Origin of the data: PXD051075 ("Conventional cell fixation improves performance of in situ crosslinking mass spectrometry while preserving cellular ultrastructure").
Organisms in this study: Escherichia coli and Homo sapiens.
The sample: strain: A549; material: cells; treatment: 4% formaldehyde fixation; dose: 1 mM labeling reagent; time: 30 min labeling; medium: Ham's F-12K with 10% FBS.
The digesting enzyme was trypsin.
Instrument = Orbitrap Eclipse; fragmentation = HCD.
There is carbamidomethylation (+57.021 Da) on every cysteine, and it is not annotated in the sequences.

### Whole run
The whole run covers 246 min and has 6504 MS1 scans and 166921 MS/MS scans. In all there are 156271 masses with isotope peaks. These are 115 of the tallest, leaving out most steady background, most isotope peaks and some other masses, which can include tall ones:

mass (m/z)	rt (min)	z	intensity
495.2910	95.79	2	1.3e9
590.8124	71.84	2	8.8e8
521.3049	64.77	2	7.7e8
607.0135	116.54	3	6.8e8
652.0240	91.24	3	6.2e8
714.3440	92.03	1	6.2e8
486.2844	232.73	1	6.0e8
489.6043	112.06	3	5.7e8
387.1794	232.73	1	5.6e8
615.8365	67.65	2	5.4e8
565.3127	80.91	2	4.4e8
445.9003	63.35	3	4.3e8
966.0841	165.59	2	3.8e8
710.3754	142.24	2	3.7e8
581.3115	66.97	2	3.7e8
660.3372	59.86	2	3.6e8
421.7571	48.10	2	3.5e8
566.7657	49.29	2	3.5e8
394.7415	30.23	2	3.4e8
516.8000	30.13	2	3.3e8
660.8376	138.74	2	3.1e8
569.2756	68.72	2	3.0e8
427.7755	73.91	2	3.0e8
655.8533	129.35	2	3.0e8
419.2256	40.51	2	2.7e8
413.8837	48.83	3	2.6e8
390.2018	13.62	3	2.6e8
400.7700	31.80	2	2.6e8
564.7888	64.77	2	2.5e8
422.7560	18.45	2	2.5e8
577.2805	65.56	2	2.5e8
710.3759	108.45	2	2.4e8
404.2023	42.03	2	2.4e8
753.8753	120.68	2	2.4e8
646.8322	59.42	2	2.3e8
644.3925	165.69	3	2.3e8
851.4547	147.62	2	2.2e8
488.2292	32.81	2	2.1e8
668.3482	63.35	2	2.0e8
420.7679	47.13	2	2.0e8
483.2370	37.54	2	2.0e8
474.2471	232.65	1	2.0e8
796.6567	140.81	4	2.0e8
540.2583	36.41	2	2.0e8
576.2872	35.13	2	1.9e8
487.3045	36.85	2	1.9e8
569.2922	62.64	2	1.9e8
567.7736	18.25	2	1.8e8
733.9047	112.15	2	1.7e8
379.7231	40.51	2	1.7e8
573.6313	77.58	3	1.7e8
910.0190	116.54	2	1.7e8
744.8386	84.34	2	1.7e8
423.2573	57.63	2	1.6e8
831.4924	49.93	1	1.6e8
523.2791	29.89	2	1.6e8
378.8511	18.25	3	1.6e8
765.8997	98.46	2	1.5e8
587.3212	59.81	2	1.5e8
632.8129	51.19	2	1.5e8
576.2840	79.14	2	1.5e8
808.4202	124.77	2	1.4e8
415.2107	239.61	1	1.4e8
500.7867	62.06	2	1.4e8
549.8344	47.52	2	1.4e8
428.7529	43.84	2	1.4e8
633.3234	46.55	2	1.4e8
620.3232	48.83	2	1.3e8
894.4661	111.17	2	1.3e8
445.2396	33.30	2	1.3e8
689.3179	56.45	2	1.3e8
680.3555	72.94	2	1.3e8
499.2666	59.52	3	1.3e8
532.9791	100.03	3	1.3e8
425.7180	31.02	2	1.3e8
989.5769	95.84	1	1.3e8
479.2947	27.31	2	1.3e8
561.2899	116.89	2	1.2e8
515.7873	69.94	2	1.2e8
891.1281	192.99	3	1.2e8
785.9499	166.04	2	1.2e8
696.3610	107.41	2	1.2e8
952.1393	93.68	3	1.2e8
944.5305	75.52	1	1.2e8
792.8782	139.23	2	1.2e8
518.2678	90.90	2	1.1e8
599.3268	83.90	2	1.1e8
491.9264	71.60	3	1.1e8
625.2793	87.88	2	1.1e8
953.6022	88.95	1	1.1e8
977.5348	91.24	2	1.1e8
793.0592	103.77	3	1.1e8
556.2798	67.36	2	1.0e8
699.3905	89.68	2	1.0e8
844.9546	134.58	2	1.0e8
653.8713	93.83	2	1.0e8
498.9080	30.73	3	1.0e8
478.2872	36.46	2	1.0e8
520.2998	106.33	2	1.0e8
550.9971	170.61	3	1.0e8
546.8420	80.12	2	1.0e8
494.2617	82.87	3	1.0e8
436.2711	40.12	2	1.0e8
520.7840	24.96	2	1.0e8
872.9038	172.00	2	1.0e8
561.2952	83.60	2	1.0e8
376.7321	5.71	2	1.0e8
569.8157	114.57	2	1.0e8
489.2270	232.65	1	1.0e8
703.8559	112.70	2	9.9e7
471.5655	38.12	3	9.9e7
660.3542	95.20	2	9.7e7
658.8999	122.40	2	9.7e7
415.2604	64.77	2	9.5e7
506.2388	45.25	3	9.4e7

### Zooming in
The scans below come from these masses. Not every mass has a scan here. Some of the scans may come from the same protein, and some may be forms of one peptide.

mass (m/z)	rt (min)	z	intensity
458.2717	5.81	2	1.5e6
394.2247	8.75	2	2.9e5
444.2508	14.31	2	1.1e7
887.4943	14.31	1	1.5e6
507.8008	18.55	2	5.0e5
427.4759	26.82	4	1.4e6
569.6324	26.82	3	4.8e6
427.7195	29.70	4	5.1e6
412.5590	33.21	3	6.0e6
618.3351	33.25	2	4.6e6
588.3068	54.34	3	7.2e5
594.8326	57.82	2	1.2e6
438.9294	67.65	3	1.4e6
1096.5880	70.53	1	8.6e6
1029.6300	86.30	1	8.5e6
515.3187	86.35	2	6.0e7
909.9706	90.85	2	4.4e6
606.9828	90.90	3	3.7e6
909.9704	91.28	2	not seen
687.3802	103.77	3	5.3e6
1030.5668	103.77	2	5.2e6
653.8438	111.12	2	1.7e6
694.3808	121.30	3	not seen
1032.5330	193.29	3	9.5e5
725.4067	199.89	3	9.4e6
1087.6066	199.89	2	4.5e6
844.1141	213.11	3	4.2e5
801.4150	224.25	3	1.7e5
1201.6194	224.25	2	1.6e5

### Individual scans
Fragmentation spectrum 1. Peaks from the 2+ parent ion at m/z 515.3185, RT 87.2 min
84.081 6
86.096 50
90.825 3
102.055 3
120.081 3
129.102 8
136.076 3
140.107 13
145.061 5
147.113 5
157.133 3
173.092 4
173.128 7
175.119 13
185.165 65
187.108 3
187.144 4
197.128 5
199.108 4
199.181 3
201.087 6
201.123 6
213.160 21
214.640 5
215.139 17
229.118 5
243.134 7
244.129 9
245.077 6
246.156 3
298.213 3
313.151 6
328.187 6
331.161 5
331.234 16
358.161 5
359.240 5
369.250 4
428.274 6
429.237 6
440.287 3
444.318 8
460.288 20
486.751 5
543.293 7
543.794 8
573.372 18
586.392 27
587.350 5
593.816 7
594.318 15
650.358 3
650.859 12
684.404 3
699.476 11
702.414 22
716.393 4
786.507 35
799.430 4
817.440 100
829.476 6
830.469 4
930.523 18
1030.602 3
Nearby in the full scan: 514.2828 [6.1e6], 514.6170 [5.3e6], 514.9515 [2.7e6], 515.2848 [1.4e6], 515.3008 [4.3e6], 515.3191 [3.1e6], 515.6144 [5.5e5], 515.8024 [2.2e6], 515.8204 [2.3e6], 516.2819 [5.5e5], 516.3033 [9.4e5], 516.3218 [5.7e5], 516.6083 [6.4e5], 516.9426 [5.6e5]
Interpretation: SGVSLAALK(+56.03)K
Conf.: highly likely
Ions assigned: {"84.081": "imm. K-NH3", "86.096": "imm. L/I", "129.102": "y1-H2O", "145.061": "b2", "147.113": "y1", "244.129": "b3", "313.151": "b4-H2O", "331.161": "b4", "331.234": "y2", "369.250": "int ALK(+56.03)", "440.287": "int AALK(+56.03)", "444.318": "y3", "586.392": "y5", "699.476": "y6", "786.507": "y7"}

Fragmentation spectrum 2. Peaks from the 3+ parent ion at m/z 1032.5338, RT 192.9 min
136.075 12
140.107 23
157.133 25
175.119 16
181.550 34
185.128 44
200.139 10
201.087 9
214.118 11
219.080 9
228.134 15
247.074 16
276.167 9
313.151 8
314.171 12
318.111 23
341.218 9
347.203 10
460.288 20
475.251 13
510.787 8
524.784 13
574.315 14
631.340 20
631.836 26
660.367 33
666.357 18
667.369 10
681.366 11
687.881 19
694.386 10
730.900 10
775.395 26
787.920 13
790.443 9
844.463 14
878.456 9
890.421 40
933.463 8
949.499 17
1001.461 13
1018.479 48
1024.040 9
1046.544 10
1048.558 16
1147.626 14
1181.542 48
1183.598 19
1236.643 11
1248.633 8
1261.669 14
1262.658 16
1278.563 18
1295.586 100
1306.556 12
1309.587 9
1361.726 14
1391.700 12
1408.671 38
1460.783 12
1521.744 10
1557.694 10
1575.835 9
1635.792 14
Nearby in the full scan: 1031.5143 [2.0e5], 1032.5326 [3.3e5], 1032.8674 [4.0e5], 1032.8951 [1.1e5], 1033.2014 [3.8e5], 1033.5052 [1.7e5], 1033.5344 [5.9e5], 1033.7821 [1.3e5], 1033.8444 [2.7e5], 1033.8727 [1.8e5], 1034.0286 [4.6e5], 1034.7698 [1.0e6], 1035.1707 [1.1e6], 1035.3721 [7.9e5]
Interpretation: LAEPSQMLK(+56.03)HAVVNLINYQDDAELATR
Conf.: highly likely
Ions assigned: {"136.075": "imm. Y", "157.133": "a2", "175.119": "y1", "185.128": "b2", "200.139": "int NL-CO", "201.087": "int AE", "214.118": "int VN", "228.134": "int NL", "276.167": "y2", "313.151": "int PSQ", "314.171": "b3", "341.218": "int NLI", "347.203": "y3", "460.288": "y4", "631.836": "b11++", "660.367": "y6", "681.366": "b12++", "730.900": "b13++", "775.395": "y7", "787.920": "b14++", "844.463": "b15++", "890.421": "y8", "1001.461": "y9-NH3", "1018.479": "y9", "1181.542": "y10", "1262.658": "b11", "1278.563": "y11-NH3", "1295.586": "y11", "1361.726": "b12", "1408.671": "y12", "1460.783": "b13", "1521.744": "y13", "1635.792": "y14"}

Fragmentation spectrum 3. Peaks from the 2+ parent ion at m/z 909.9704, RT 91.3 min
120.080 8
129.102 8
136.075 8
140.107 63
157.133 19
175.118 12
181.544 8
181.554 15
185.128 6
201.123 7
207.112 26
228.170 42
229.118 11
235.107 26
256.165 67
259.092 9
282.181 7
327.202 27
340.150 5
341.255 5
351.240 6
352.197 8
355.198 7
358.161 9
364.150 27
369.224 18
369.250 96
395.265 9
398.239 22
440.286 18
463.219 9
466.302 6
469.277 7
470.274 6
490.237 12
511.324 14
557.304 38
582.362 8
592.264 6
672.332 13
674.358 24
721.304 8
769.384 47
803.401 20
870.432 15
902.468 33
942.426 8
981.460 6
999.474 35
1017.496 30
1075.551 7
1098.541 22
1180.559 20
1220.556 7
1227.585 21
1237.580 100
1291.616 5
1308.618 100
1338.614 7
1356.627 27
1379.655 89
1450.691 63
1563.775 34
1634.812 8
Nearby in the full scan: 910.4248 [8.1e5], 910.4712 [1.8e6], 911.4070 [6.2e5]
Interpretation: K(+56.03)ALAAAGYDVEK(+56.03)NNSR
Conf.: highly likely
Other possibilities: (+56.03)-KALAAAGYDVEK(+56.03)NNSR (less likely)
The site of the modification is ambiguous.
Ions assigned (first sequence): {"136.075": "imm. Y", "157.133": "a1", "175.118": "y1", "185.128": "int AL", "201.123": "int VE-CO", "228.170": "a2", "229.118": "int VE", "256.165": "b2", "327.202": "int ALAA", "341.255": "a3", "351.240": "b3-H2O", "369.250": "b3", "440.286": "b4", "490.237": "y4", "511.324": "b5", "582.362": "b6", "674.358": "y5", "803.401": "y6", "902.468": "y7", "1017.496": "y8", "1180.559": "y9", "1220.556": "y10-NH3", "1237.580": "y10", "1308.618": "y11", "1379.655": "y12", "1450.691": "y13", "1563.775": "y14", "1634.812": "y15"}

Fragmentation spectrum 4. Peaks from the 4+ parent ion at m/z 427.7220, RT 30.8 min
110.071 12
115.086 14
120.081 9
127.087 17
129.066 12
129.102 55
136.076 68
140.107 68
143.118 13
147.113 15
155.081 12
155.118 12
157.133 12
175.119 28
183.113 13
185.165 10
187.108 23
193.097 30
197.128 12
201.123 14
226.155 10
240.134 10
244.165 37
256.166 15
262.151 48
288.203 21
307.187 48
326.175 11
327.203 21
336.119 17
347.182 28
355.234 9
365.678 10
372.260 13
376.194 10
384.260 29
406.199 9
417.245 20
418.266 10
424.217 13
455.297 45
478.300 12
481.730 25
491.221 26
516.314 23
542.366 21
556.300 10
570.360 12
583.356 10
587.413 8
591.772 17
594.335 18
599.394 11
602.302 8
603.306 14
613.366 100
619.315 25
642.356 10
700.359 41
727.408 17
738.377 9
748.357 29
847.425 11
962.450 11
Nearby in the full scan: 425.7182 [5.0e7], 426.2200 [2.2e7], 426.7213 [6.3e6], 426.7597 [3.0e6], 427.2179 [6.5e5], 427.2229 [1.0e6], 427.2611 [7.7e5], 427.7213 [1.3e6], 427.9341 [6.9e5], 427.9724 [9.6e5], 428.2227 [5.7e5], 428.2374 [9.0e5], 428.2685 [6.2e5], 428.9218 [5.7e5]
Interpretation: KALAAAGYDVEKN(+0.98)NSR
Conf.: more likely than not
Other possibilities: KALAAAGYDVEKNN(+0.98)SR (less likely)
The site of the modification is ambiguous.
Ions assigned (first sequence): {"136.076": "imm. Y", "175.119": "y1", "183.113": "b2-NH3", "256.166": "int ALA", "262.151": "y2", "327.203": "int ALAA", "336.119": "int GYD", "365.678": "y6-H2O++", "376.194": "y3", "384.260": "b4", "424.217": "y7++", "455.297": "b5", "481.730": "y8++", "491.221": "y4", "583.356": "b7", "591.772": "y10++", "619.315": "y5", "748.357": "y6", "847.425": "y7", "962.450": "y8"}

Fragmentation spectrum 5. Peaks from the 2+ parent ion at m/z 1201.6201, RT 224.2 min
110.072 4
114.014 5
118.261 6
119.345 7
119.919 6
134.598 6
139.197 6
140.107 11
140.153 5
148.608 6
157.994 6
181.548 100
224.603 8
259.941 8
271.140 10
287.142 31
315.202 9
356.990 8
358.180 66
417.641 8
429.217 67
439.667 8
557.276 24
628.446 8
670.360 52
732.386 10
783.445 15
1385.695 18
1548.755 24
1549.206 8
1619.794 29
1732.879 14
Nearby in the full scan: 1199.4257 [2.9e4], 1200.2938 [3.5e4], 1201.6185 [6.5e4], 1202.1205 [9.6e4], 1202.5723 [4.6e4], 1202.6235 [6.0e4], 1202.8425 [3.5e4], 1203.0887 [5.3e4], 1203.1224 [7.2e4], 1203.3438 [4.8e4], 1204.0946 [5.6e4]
Interpretation: (+42.01)-MIAAQLLAYYFTELKDDQVK
Conf.: highly likely
Ions assigned: {"271.140": "int AAQ", "287.142": "b2", "358.180": "b3", "429.217": "b4", "557.276": "b5", "670.360": "b6", "732.386": "y6", "783.445": "b7", "1385.695": "y11", "1548.755": "y12", "1619.794": "y13", "1732.879": "y14"}

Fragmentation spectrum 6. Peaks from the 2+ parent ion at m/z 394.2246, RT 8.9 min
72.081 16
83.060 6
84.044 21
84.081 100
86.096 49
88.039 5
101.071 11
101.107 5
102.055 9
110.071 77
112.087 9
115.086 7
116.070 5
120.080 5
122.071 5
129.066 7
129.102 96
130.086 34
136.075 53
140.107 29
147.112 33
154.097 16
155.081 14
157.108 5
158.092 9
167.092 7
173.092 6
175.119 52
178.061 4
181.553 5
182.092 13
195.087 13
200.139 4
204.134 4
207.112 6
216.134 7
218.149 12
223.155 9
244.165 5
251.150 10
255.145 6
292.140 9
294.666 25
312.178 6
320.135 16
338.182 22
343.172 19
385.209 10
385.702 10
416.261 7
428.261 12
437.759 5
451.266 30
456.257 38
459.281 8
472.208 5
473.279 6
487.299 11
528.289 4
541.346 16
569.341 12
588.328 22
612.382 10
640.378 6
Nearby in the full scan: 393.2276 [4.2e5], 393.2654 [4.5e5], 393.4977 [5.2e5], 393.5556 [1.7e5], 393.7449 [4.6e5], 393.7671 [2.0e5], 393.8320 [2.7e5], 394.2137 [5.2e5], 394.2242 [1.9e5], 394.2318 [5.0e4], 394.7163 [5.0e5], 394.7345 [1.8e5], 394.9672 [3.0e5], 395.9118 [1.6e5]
Interpretation: AGATAGK(+56.03)R
Conf.: about even
Ions assigned: {"101.071": "a2", "112.087": "imm. R-NH3", "129.066": "b2", "157.108": "y1-H2O", "158.092": "y1-NH3", "175.119": "y1", "182.092": "b3-H2O", "416.261": "y3", "487.299": "y4"}

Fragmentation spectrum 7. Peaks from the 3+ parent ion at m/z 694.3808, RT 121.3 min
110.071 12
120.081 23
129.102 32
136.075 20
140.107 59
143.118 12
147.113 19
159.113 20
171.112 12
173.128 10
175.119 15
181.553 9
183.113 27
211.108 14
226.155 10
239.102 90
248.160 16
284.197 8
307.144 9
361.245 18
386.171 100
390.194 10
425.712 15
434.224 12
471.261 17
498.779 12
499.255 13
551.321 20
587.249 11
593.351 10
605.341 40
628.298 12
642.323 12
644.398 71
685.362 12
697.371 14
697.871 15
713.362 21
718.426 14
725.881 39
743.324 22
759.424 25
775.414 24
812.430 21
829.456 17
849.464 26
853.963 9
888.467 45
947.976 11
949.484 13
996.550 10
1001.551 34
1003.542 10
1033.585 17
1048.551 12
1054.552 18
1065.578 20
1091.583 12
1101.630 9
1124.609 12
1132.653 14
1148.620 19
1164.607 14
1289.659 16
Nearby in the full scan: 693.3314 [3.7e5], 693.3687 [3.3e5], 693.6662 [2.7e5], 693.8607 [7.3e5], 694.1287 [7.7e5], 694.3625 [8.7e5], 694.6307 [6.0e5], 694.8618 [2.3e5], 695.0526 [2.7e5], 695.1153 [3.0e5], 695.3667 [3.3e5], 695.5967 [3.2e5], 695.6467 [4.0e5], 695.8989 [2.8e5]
Interpretation: K(+56.03)QTHNNAVVK(+56.03)MLPSFVR
Conf.: more likely than not
Ions assigned: {"110.071": "imm. H", "120.081": "imm. F", "175.119": "y1", "390.194": "b6++", "425.712": "b7++", "605.341": "y5", "718.426": "y6", "849.464": "y7", "949.484": "b8", "1033.585": "y8", "1048.551": "b9", "1132.653": "y9"}

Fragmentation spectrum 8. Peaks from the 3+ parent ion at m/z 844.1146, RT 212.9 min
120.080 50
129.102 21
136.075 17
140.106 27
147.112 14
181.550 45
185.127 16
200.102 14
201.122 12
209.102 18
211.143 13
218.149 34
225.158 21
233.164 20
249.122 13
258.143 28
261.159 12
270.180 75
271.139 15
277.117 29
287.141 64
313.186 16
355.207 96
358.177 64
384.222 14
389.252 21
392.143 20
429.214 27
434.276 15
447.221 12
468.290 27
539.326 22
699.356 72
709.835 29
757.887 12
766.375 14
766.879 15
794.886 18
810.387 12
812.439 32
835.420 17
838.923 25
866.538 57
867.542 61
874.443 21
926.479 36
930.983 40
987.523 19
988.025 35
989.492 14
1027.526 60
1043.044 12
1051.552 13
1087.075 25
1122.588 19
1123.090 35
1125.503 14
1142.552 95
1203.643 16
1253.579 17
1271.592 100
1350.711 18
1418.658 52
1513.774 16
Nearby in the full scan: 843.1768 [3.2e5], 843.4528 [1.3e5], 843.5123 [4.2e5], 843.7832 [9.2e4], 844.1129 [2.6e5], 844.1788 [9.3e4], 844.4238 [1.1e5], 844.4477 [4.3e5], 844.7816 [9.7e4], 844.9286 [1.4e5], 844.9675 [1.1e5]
Compared with scan 5, this peptide measures about 128.10 Da heavier. The peaks in common include scan 5's b2, b3 and b4. Moved by the same mass: that scan's y11 to 1513.774 (y12 here).
Interpretation: (+42.01)-MIAAQLLAYYFTELKDDQVKK
Conf.: almost certain
Ions assigned: {"120.080": "imm. F", "129.102": "y1-H2O", "136.075": "imm. Y", "147.112": "y1", "271.139": "int AAQ", "287.141": "b2", "313.186": "int AQL", "358.177": "b3", "384.222": "int IAAQ", "429.214": "b4", "838.923": "y13++", "874.443": "y14++", "930.983": "y15++", "987.523": "y16++", "988.025": "y16++ isotope", "1043.044": "y17-NH3++", "1051.552": "y17++", "1087.075": "y18++", "1122.588": "y19++", "1123.090": "y19++ isotope", "1203.643": "y10", "1350.711": "y11", "1513.774": "y12"}

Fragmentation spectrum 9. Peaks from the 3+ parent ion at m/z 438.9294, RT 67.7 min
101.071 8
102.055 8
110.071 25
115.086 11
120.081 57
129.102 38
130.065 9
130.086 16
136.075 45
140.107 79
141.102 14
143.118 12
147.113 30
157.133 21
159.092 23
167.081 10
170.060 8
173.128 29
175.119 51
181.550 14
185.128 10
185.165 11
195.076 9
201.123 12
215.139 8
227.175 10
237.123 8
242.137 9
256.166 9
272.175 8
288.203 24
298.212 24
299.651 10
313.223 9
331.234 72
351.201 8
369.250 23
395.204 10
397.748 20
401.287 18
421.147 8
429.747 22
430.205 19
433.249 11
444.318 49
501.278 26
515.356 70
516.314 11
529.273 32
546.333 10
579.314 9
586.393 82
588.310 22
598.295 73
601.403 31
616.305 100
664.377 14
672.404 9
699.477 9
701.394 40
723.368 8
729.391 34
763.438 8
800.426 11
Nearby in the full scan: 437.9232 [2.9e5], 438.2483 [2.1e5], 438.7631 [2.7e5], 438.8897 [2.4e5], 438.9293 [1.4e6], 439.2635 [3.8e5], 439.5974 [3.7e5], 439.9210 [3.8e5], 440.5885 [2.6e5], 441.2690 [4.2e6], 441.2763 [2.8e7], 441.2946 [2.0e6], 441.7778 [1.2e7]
Compared with scan 1, the neutral mass is about 285.14 Da heavier. Shared peaks include that scan's y1, y2, y3, y5 and y6. Moved by the same mass: scan 1's b2 to 430.205 (b4 here), b3 to 529.273 (b5 here), b4 to 616.305 (b6 here).
Interpretation: ERSGVSLAALK(+56.03)K
Conf.: highly likely
Ions assigned: {"102.055": "a1", "129.102": "y1-H2O", "130.086": "y1-NH3", "147.113": "y1", "157.133": "int LA-CO", "173.128": "int SL-CO", "185.128": "int LA", "201.123": "int SL", "256.166": "int LAA", "298.212": "int LK(+56.03)", "299.651": "b6-H2O++", "313.223": "y2-H2O", "331.234": "y2", "369.250": "int ALK(+56.03)", "430.205": "b4", "444.318": "y3", "501.278": "a5", "515.356": "y4", "529.273": "b5", "586.393": "y5", "588.310": "a6", "598.295": "b6-H2O", "616.305": "b6", "699.477": "y6", "701.394": "a7", "729.391": "b7", "800.426": "b8"}

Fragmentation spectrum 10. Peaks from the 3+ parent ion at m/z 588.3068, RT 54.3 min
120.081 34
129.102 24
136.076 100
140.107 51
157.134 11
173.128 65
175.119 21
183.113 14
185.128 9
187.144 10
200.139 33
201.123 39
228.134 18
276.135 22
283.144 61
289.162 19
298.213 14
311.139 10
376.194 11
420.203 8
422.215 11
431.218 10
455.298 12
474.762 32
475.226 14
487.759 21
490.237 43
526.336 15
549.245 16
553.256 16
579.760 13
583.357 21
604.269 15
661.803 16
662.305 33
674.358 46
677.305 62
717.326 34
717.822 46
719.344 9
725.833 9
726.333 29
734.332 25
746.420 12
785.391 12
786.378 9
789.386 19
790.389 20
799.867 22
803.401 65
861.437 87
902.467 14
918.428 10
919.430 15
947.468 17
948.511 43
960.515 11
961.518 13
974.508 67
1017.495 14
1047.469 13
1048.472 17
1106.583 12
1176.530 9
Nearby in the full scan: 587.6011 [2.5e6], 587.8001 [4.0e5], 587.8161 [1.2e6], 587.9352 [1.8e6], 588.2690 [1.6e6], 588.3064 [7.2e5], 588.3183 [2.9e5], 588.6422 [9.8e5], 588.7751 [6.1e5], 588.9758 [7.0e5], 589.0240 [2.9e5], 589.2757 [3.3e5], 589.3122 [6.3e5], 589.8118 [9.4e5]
Against scan 3, this peptide measures about 56.03 Da lighter. Shared peaks include that scan's y1, y4, y5, y6, y7 and y8. Shifted by that mass: that scan's b2 to 200.139, b5 to 455.298, b6 to 526.336.
Interpretation: KALAAAGYDVEK(+56.03)NNSR
Conf.: highly likely
Ions assigned: {"136.076": "imm. Y", "175.119": "y1", "183.113": "b2-NH3", "200.139": "b2", "376.194": "y3", "455.298": "b5", "490.237": "y4", "526.336": "b6", "583.357": "b7", "674.358": "y5", "746.420": "b8", "785.391": "y6-H2O", "786.378": "y6-NH3", "803.401": "y6", "902.467": "y7", "960.515": "b10", "961.518": "b10 isotope", "1017.495": "y8"}

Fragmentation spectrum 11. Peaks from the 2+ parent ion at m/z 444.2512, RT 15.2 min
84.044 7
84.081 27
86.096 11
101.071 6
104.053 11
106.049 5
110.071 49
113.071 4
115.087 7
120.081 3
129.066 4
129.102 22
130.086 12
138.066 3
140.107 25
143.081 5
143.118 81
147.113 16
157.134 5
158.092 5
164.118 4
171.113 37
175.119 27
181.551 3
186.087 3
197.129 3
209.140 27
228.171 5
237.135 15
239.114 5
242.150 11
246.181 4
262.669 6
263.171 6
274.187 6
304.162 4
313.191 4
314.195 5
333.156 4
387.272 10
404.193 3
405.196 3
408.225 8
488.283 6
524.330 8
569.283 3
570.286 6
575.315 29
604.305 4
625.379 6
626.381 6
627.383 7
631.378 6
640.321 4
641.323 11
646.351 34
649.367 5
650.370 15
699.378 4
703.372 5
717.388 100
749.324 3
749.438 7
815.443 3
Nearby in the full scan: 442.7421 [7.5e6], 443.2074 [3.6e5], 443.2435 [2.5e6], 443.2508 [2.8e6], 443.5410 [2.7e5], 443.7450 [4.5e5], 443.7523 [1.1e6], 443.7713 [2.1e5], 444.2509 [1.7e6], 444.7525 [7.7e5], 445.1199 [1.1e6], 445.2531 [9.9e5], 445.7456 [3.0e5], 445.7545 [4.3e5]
Interpretation: AVAASK(+56.03)ER
Conf.: highly likely
Ions assigned: {"84.044": "imm. E-H2O", "115.087": "int AA-CO", "143.081": "int AA", "143.118": "a2", "158.092": "y1-NH3", "171.113": "b2", "175.119": "y1", "242.150": "b3", "304.162": "y2", "488.283": "y3", "575.315": "y4", "646.351": "y5", "699.378": "y6-H2O", "717.388": "y6"}

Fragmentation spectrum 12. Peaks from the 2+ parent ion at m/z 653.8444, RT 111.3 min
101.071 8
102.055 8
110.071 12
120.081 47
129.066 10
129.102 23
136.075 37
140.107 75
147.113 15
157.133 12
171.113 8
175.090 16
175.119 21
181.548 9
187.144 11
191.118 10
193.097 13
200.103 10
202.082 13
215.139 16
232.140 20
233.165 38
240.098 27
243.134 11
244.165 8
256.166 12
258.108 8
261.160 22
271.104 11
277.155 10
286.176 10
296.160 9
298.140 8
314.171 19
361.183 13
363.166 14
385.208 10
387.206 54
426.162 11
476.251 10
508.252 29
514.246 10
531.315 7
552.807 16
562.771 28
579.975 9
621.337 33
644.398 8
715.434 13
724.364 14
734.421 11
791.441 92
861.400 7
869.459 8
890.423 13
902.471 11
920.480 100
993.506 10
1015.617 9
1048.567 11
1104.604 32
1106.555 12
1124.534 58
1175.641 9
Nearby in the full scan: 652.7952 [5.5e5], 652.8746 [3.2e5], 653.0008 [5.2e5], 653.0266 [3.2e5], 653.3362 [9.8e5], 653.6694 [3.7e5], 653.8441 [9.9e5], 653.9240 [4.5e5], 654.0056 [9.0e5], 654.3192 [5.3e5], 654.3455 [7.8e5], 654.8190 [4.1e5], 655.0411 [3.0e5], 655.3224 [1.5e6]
Interpretation: MAK(+56.03)EGLLFEGR
Conf.: highly likely
Ions assigned: {"102.055": "imm. E", "120.081": "imm. F", "171.113": "int GL", "175.090": "a2", "175.119": "y1", "232.140": "y2", "233.165": "int LF-CO", "256.166": "int AK(+56.03)", "261.160": "int LF", "286.176": "int K(+56.03)E-CO", "296.160": "int K(+56.03)E-H2O", "314.171": "int K(+56.03)E", "361.183": "y3", "385.208": "int AK(+56.03)E", "387.206": "b3", "508.252": "y4", "552.807": "y9++", "621.337": "y5", "734.421": "y6", "791.441": "y7", "902.471": "y8-H2O", "920.480": "y8", "1104.604": "y9", "1175.641": "y10"}

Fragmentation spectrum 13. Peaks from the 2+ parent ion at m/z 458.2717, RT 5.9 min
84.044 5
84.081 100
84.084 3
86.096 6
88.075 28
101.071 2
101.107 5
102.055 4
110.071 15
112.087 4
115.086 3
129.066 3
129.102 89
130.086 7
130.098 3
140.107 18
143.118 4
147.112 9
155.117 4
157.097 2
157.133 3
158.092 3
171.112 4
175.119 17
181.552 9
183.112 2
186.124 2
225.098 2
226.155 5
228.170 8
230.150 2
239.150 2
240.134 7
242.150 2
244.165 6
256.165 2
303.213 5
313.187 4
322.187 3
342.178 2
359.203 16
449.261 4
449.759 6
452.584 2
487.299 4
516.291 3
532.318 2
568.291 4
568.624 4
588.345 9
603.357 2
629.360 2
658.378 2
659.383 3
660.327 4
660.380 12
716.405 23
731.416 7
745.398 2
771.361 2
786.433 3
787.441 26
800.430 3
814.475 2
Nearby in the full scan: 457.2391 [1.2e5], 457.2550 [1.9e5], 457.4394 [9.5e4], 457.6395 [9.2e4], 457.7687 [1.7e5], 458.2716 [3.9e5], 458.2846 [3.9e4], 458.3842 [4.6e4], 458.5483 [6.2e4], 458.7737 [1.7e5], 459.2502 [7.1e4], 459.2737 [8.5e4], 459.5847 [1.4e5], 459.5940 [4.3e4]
Interpretation: unknown

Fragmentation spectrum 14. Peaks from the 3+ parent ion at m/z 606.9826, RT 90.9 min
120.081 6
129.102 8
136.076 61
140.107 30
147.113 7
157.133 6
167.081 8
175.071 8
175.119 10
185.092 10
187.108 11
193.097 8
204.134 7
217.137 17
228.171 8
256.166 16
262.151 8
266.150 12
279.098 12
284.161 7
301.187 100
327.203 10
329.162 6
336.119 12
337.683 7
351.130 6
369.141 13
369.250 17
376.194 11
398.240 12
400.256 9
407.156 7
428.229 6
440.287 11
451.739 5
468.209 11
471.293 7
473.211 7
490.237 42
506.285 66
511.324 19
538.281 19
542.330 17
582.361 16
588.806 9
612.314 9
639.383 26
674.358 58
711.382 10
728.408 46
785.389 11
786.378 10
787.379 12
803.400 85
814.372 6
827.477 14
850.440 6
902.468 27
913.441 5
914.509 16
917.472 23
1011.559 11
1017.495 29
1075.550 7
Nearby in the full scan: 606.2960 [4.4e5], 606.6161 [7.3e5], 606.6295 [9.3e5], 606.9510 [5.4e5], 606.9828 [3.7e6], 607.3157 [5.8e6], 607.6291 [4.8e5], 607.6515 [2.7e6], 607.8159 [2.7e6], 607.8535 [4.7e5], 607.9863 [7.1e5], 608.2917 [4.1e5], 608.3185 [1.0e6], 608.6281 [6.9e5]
Same neutral mass as scan 3, in a different charge state and at about the same time. Shared peaks include scan 3's b5, b6, y1, y4, y5, y6, y7 and y8.
Interpretation: K(+56.03)ALAAAGYDVEK(+56.03)NNSR
Conf.: more likely than not
Other possibilities: (+56.03)-KALAAAGYDVEK(+56.03)NNSR (less likely)
The site of the modification is ambiguous.
Ions assigned (first sequence): {"136.076": "imm. Y", "157.133": "a1", "175.119": "y1", "228.171": "a2", "256.166": "b2", "262.151": "y2", "279.098": "int YD", "327.203": "int ALAA", "336.119": "int GYD", "337.683": "y5++", "369.250": "b3", "376.194": "y3", "407.156": "int AGYD", "440.287": "b4", "451.739": "y7++", "473.211": "y4-NH3", "490.237": "y4", "511.324": "b5", "582.361": "b6", "639.383": "b7", "674.358": "y5", "785.389": "y6-H2O", "786.378": "y6-NH3", "803.400": "y6", "902.468": "y7", "917.472": "b9", "1017.495": "y8"}

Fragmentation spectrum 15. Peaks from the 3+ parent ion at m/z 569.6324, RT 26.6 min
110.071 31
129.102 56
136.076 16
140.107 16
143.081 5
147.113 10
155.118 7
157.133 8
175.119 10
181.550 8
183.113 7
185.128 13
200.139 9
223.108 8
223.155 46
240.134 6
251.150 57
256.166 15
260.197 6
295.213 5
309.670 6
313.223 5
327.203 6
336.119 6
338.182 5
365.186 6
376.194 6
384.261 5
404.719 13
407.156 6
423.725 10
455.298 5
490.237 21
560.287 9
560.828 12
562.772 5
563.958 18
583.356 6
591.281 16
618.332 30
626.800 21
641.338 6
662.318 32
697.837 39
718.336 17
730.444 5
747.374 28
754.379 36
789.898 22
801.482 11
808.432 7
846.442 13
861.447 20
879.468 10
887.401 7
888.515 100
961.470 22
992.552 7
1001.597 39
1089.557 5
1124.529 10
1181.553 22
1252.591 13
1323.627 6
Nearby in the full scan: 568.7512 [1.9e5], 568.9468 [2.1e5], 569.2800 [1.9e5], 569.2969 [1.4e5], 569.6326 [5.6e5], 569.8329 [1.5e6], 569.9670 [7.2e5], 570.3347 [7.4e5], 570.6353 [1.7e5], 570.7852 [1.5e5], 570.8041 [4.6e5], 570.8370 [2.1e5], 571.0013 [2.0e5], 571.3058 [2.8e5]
Compared with scan 10, the neutral mass is about 56.02 Da lighter. Recurring here: scan 10's b2, b5, b7, y1, y3 and y4. Shifted by that mass: scan 10's y5 to 618.332, y6 to 747.374, y7 to 846.442, y8 to 961.470.
Interpretation: KALAAAGYDVEKNNSR
Conf.: almost certain
Ions assigned: {"136.076": "imm. Y", "143.081": "int AA", "157.133": "int AL-CO", "175.119": "y1", "183.113": "b2-NH3", "185.128": "int AL", "200.139": "b2", "256.166": "int ALA", "295.213": "b3-H2O", "309.670": "y5++", "313.223": "b3", "327.203": "int ALAA", "336.119": "int GYD", "365.186": "y6-H2O++", "376.194": "y3", "384.261": "b4", "407.156": "int AGYD", "423.725": "y7++", "455.298": "b5", "490.237": "y4", "562.772": "y9++", "563.958": "precursor-NH3+++", "583.356": "b7", "591.281": "y10++", "618.332": "y5", "626.800": "y11++", "662.318": "y12++", "697.837": "y13++", "747.374": "y6", "754.379": "y14++", "789.898": "y15++", "846.442": "y7", "861.447": "b9", "961.470": "y8", "1089.557": "b11", "1124.529": "y9", "1181.553": "y10", "1252.591": "y11", "1323.627": "y12"}

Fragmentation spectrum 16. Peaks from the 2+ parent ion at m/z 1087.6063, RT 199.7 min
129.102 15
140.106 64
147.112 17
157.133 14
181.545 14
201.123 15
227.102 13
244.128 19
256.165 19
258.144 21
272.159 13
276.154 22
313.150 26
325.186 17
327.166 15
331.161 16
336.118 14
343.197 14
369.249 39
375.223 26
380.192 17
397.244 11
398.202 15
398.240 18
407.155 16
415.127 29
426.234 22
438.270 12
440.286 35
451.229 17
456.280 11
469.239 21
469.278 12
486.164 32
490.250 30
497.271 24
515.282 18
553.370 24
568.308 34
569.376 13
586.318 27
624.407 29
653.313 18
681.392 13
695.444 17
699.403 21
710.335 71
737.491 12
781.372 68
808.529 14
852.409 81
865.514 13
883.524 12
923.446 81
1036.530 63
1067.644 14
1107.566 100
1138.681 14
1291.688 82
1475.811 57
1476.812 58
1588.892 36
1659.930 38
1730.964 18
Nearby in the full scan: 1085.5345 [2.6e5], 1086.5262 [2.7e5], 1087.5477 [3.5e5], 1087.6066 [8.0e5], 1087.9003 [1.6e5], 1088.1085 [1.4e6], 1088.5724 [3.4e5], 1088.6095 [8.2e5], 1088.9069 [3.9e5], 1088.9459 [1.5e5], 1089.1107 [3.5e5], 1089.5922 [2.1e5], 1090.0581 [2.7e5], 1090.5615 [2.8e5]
Against scan 1, this peptide measures about 1144.58 Da heavier. Shared peaks include scan 1's b3, b4 and y1. Shifted by that mass: scan 1's y2 to 1475.811 (y13 here), y3 to 1588.892 (y14 here), y5 to 1730.964 (y16 here).
Interpretation: SGVSLAALK(+56.03)K(+56.03)ALAAAGYDVEK
Conf.: highly likely
Ions assigned: {"129.102": "y1-H2O", "147.112": "y1", "201.123": "int SL", "244.128": "b3", "256.165": "int K(+56.03)A", "258.144": "y2-H2O", "272.159": "int SLA", "276.154": "y2", "313.150": "b4-H2O", "331.161": "b4", "336.118": "int GYD", "343.197": "int SLAA", "369.249": "int K(+56.03)K(+56.03)", "375.223": "y3", "407.155": "int AGYD", "426.234": "b5-H2O", "440.286": "int K(+56.03)K(+56.03)A", "490.250": "y4", "497.271": "b6-H2O", "515.282": "b6", "553.370": "int ALK(+56.03)K(+56.03)", "568.308": "b7-H2O", "586.318": "b7", "653.313": "y5", "681.392": "b8-H2O", "699.403": "b8", "710.335": "y6", "781.372": "y7", "852.409": "y8", "865.514": "b9-H2O", "883.524": "b9", "923.446": "y9", "1036.530": "y10", "1067.644": "b10", "1107.566": "y11", "1138.681": "b11", "1291.688": "y12", "1475.811": "y13", "1476.812": "y13 isotope", "1588.892": "y14", "1659.930": "y15", "1730.964": "y16"}

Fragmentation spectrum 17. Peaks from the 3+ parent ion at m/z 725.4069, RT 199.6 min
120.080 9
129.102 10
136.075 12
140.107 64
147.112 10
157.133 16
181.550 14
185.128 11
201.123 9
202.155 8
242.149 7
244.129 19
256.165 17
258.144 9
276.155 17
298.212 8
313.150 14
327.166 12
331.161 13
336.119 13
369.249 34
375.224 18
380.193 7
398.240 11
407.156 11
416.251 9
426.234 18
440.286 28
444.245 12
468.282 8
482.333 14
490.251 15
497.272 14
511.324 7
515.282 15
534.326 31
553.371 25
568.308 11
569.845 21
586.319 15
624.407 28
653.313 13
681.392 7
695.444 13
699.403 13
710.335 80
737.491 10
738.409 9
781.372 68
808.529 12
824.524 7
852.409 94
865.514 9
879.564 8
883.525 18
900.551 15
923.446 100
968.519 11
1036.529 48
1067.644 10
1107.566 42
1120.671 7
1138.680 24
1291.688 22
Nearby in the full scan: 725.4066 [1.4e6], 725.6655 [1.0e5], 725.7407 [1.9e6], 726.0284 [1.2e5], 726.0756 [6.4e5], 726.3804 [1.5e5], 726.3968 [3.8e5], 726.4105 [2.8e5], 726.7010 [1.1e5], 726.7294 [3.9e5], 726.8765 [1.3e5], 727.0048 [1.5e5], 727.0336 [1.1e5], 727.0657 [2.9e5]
Same neutral mass as scan 16, in a different charge state and at about the same time. Shared peaks include that scan's y5, y6, y7, y8, y9, y10, y11 and y12.
Interpretation: SGVSLAALK(+56.03)K(+56.03)ALAAAGYDVEK
Conf.: highly likely
Ions assigned: {"129.102": "y1-H2O", "136.075": "imm. Y", "147.112": "y1", "157.133": "int LA-CO", "185.128": "int LA", "201.123": "int SL", "244.129": "b3", "256.165": "int K(+56.03)A", "258.144": "y2-H2O", "276.155": "y2", "298.212": "int LK(+56.03)", "313.150": "b4-H2O", "331.161": "b4", "336.119": "int GYD", "369.249": "int K(+56.03)K(+56.03)", "375.224": "y3", "407.156": "int AGYD", "416.251": "a5", "426.234": "b5-H2O", "440.286": "int K(+56.03)K(+56.03)A", "444.245": "b5", "482.333": "int LK(+56.03)K(+56.03)", "490.251": "y4", "497.272": "b6-H2O", "515.282": "b6", "534.326": "b10++", "553.371": "int ALK(+56.03)K(+56.03)", "568.308": "b7-H2O", "569.845": "b11++", "586.319": "b7", "653.313": "y5", "681.392": "b8-H2O", "699.403": "b8", "710.335": "y6", "738.409": "y13++", "781.372": "y7", "852.409": "y8", "865.514": "b9-H2O", "883.525": "b9", "923.446": "y9", "1036.529": "y10", "1067.644": "b10", "1107.566": "y11", "1120.671": "b11-H2O", "1138.680": "b11", "1291.688": "y12"}

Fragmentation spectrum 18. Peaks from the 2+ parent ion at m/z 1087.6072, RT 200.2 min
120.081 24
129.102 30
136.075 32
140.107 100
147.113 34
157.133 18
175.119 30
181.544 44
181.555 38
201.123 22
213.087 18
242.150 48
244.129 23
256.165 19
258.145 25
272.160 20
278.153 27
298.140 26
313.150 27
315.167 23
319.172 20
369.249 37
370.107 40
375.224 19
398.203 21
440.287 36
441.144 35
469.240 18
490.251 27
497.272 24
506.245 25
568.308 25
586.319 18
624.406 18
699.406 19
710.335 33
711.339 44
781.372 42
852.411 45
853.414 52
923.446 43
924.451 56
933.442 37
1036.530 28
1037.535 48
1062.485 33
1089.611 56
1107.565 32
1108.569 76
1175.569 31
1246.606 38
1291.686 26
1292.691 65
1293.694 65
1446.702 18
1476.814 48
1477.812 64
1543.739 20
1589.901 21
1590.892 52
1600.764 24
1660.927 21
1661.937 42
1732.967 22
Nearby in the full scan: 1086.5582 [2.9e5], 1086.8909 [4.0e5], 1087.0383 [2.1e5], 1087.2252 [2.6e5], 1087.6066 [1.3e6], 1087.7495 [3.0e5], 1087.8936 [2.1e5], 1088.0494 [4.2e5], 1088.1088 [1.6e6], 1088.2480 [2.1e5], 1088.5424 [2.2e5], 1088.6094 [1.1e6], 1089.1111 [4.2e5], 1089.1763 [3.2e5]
Same neutral mass as scan 17, at another charge. The peaks in common include that scan's y4, y6, y7, y8, y9, y10, y11 and y12.
Interpretation: SGVSLAALK(+56.03)K(+56.03)ALAAAGYDVEK
Conf.: highly likely
Ions assigned: {"129.102": "y1-H2O", "136.075": "imm. Y", "147.113": "y1", "244.129": "b3", "256.165": "int LAA", "258.145": "y2-H2O", "272.160": "int SLA", "313.150": "b4-H2O", "369.249": "int ALK(+56.03)", "375.224": "y3", "440.287": "int K(+56.03)K(+56.03)A", "490.251": "y4", "497.272": "b6-H2O", "568.308": "b7-H2O", "586.319": "b7", "699.406": "b8", "710.335": "y6", "781.372": "y7", "852.411": "y8", "923.446": "y9", "1036.530": "y10", "1107.565": "y11", "1291.686": "y12"}

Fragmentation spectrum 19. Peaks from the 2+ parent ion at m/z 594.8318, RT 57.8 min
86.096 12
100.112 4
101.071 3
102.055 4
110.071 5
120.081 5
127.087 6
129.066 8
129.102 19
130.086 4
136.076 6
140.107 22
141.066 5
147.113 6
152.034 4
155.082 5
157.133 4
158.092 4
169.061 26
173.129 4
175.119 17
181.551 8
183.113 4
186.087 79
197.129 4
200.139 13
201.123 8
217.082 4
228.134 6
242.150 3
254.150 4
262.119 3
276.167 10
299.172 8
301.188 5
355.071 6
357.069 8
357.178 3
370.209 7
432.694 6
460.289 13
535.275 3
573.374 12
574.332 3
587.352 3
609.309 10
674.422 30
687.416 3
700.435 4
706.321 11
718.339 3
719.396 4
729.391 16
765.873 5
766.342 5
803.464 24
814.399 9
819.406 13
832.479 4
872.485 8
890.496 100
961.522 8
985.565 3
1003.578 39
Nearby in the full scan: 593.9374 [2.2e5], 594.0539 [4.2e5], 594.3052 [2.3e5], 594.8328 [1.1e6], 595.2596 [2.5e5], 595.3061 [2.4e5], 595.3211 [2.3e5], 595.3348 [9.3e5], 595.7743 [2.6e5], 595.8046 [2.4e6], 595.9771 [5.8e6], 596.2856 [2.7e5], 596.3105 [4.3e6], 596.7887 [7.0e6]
Interpretation: GQISETLK(+56.03)TR
Conf.: highly likely
Ions assigned: {"86.096": "imm. L/I", "101.071": "imm. Q", "102.055": "imm. E", "158.092": "a2", "169.061": "b2-NH3", "173.129": "int IS-CO", "175.119": "y1", "183.113": "int IS-H2O", "186.087": "b2", "201.123": "int IS", "217.082": "int SE", "242.150": "int QI", "276.167": "y2", "299.172": "b3", "460.289": "y3", "573.374": "y4", "674.422": "y5", "803.464": "y6", "872.485": "y7-H2O", "890.496": "y7", "985.565": "y8-H2O", "1003.578": "y8"}

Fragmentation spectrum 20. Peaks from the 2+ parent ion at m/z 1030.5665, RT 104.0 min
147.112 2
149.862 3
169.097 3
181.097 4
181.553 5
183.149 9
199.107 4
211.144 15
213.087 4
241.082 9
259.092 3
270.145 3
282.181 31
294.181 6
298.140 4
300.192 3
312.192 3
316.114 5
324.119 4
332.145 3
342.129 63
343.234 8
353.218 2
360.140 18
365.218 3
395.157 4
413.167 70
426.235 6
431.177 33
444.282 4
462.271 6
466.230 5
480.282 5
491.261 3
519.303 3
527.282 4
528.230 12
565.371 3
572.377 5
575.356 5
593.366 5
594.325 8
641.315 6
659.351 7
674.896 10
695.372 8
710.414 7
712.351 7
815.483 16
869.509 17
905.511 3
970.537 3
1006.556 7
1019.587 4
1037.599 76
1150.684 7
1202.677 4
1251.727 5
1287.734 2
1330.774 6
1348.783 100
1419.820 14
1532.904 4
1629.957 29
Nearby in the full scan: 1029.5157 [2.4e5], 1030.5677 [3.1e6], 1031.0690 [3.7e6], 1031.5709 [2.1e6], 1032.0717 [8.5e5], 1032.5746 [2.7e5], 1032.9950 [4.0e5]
Interpretation: (+42.01)-SETAPLAPTIPAPAEKTPVK
Conf.: almost certain
Ions assigned: {"147.112": "y1", "169.097": "int AP", "181.097": "int PT-H2O", "183.149": "int PL-CO", "199.107": "int PT", "211.144": "int PL", "241.082": "b2-H2O", "259.092": "b2", "270.145": "int TAP", "282.181": "int APL", "294.181": "int PTI-H2O", "298.140": "int PAE", "312.192": "int PTI", "332.145": "a3", "342.129": "b3-H2O", "343.234": "y3", "353.218": "int APLA", "360.140": "b3", "413.167": "b4-H2O", "426.235": "int PAEK", "431.177": "b4", "444.282": "y4", "466.230": "int PAPAE", "480.282": "int PLAPT", "519.303": "y10++", "527.282": "int PAEKT", "528.230": "b5", "572.377": "y5", "593.366": "int PLAPTI", "594.325": "int PAPAEK", "641.315": "b6", "674.896": "y13++", "710.414": "y14++", "712.351": "b7", "815.483": "y16++", "869.509": "y8", "1019.587": "y10-H2O", "1037.599": "y10", "1150.684": "y11", "1251.727": "y12", "1330.774": "y13-H2O", "1348.783": "y13", "1419.820": "y14", "1532.904": "y15", "1629.957": "y16"}

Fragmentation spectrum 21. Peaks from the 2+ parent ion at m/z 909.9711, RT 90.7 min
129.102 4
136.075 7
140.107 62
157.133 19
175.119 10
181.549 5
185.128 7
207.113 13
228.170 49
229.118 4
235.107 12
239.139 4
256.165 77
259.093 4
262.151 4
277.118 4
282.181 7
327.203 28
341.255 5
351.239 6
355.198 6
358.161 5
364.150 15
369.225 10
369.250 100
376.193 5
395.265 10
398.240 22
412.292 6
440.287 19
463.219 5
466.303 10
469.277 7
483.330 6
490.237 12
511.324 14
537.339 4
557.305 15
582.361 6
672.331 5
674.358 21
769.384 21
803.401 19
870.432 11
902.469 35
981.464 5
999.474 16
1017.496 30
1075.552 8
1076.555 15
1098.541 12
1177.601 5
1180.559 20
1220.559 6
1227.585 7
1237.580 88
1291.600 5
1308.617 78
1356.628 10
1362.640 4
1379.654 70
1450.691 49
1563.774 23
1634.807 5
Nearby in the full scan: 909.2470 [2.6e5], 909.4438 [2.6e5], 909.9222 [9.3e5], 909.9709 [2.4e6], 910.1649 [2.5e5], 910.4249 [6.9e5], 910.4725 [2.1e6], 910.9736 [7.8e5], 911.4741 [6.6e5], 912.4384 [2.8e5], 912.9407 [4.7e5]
Same precursor as scan 3. Recurring here: that scan's y8, y9, y10, y11, y12, y13, y14 and y15.
Interpretation: K(+56.03)ALAAAGYDVEK(+56.03)NNSR
Conf.: about even
Other possibilities: (+56.03)-KALAAAGYDVEK(+56.03)NNSR (less likely)
The site of the modification is ambiguous.
Ions assigned (first sequence): {"136.075": "imm. Y", "157.133": "a1", "175.119": "y1", "185.128": "int AL", "228.170": "a2", "229.118": "int VE", "239.139": "b2-NH3", "256.165": "b2", "262.151": "y2", "327.203": "int ALAA", "341.255": "a3", "351.239": "b3-H2O", "369.250": "b3", "376.193": "y3", "412.292": "a4", "440.287": "b4", "483.330": "a5", "490.237": "y4", "511.324": "b5", "582.361": "b6", "674.358": "y5", "803.401": "y6", "902.469": "y7", "1017.496": "y8", "1180.559": "y9", "1220.559": "y10-NH3", "1237.580": "y10", "1291.600": "y11-NH3", "1308.617": "y11", "1362.640": "y12-NH3", "1379.654": "y12", "1450.691": "y13", "1563.774": "y14", "1634.807": "y15"}

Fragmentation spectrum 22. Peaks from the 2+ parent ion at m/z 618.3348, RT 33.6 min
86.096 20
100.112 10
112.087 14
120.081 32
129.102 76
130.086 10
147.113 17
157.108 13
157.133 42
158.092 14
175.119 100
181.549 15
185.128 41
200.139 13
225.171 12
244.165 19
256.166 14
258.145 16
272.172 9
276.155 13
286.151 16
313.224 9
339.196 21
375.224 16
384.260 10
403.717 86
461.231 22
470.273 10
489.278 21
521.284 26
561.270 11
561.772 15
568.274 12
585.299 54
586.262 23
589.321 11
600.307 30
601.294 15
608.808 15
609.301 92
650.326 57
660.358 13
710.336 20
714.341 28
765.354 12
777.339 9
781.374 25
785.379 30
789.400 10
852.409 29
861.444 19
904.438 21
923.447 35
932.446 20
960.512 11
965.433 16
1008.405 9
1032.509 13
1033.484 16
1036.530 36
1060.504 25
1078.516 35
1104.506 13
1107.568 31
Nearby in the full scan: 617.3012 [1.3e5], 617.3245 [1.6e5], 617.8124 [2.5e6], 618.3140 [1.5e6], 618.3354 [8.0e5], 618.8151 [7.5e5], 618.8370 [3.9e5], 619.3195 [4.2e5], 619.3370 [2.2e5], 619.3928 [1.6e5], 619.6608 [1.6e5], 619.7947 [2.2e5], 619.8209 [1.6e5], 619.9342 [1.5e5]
Against scan 15, the neutral mass is about 471.22 Da lighter. The peaks in common include that scan's b2, b3, b4 and b9. Shifted by that mass: that scan's y5 to 147.113 (y1 here), y6 to 276.155 (y2 here), y7 to 375.224 (y3 here), y10 to 710.336 (y6 here), y11 to 781.374 (y7 here).
Interpretation: KALAAAGYDVEK
Conf.: almost certain
Ions assigned: {"86.096": "imm. L/I", "129.102": "y1-H2O", "130.086": "y1-NH3", "147.113": "y1", "200.139": "b2", "256.166": "int ALA", "258.145": "y2-H2O", "276.155": "y2", "313.224": "b3", "375.224": "y3", "384.260": "b4", "710.336": "y6", "781.374": "y7", "852.409": "y8", "861.444": "b9", "923.447": "y9", "960.512": "b10", "1036.530": "y10", "1107.568": "y11"}
Another precursor seems to contribute: RLAEDEAFQR [z=2] - y1 175.119, b4 470.273, y4 521.284, b5 585.299, y5 650.326, b6 714.341, y6 765.354, b7 785.379, b8 932.446, y8 965.433, b9 1060.504, y9 1078.516

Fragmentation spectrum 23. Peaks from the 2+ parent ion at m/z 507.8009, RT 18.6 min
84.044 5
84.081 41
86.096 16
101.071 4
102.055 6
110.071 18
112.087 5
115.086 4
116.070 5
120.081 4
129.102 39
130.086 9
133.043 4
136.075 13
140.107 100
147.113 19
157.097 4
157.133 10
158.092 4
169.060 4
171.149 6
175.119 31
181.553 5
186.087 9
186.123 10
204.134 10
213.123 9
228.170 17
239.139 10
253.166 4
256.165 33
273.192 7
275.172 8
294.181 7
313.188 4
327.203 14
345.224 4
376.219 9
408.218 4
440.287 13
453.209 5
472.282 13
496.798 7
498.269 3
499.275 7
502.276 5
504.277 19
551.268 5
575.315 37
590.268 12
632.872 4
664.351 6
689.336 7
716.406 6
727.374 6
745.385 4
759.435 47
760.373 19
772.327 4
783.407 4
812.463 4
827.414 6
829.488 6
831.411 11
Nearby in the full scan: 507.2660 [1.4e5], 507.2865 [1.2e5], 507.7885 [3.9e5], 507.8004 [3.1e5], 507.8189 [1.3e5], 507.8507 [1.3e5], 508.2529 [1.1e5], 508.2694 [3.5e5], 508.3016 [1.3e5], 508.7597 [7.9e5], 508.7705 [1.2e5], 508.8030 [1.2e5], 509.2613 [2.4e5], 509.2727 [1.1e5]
Interpretation: AK(+56.03)K(+56.03)AGATAGK
Conf.: highly likely
Ions assigned: {"84.081": "imm. K-NH3", "129.102": "y1-H2O", "130.086": "y1-NH3", "147.113": "y1", "186.123": "y2-H2O", "204.134": "y2", "228.170": "a2", "239.139": "b2-NH3", "256.165": "b2", "275.172": "y3", "313.188": "int K(+56.03)AG", "376.219": "y4", "440.287": "b3", "472.282": "y9++", "504.277": "y6", "575.315": "y7", "759.435": "y8"}

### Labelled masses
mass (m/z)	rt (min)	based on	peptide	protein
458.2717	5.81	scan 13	unknown	-
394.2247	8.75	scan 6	AGATAGK(+56.03)R (only a guess)	H1-3, if the peptide is right
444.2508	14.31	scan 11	AVAASK(+56.03)ER	H1-3 (or a close relative)
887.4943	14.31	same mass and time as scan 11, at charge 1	AVAASK(+56.03)ER	H1-3 (or a close relative)
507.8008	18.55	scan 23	AK(+56.03)K(+56.03)AGATAGK	H1-3
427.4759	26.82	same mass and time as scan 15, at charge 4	KALAAAGYDVEKNNSR	H1-3 (or a close relative)
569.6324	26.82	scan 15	KALAAAGYDVEKNNSR	H1-3 (or a close relative)
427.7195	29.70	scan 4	KALAAAGYDVEKN(+0.98)NSR (site uncertain)	H1-3 (or a close relative)
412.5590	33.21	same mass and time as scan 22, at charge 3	KALAAAGYDVEK	H1-3 (or a close relative)
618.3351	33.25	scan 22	KALAAAGYDVEK	H1-3 (or a close relative)
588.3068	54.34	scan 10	KALAAAGYDVEK(+56.03)NNSR	H1-3 (or a close relative)
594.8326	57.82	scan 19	GQISETLK(+56.03)TR	HK1
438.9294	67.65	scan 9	ERSGVSLAALK(+56.03)K	H1-3 (or a close relative)
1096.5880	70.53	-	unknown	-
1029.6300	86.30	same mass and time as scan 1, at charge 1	SGVSLAALK(+56.03)K	H1-3 (or a close relative)
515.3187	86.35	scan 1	SGVSLAALK(+56.03)K	H1-3 (or a close relative)
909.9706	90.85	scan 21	K(+56.03)ALAAAGYDVEK(+56.03)NNSR (site uncertain)	H1-3 (or a close relative)
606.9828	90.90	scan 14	K(+56.03)ALAAAGYDVEK(+56.03)NNSR (site uncertain)	H1-3 (or a close relative)
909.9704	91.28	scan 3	K(+56.03)ALAAAGYDVEK(+56.03)NNSR (site uncertain)	H1-3 (or a close relative)
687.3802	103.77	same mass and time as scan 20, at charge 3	(+42.01)-SETAPLAPTIPAPAEKTPVK	H1-3
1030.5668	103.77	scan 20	(+42.01)-SETAPLAPTIPAPAEKTPVK	H1-3
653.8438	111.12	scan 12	MAK(+56.03)EGLLFEGR	HK1
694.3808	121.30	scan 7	K(+56.03)QTHNNAVVK(+56.03)MLPSFVR (uncertain)	HK1, if the peptide is right
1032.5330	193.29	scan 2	LAEPSQMLK(+56.03)HAVVNLINYQDDAELATR	CTNNB1
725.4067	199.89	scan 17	SGVSLAALK(+56.03)K(+56.03)ALAAAGYDVEK	H1-3 (or a close relative)
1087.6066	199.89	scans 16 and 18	SGVSLAALK(+56.03)K(+56.03)ALAAAGYDVEK	H1-3 (or a close relative)
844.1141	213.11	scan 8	(+42.01)-MIAAQLLAYYFTELKDDQVKK	HK1
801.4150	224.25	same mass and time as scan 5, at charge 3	(+42.01)-MIAAQLLAYYFTELKDDQVK	HK1
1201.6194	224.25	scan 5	(+42.01)-MIAAQLLAYYFTELKDDQVK	HK1

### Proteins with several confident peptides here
- Scans 1, 3, 4, 9, 10, 11, 14, 15, 16, 17, 18, 20, 21, 22 and 23: 8 peptides of Histone H1.3 (H1-3, P16402). These scans cover residues 2-21, 24-33 and 48-80 of its 221 residues. 6 of the peptides could also come from a close relative. Scan 6 may belong here too.
- Scans 5, 8, 12 and 19: 4 peptides of Hexokinase-1 (HK1, P19367). These scans cover residues 1-21, 313-323 and 770-779 of its 917 residues. Scan 7 may belong here too.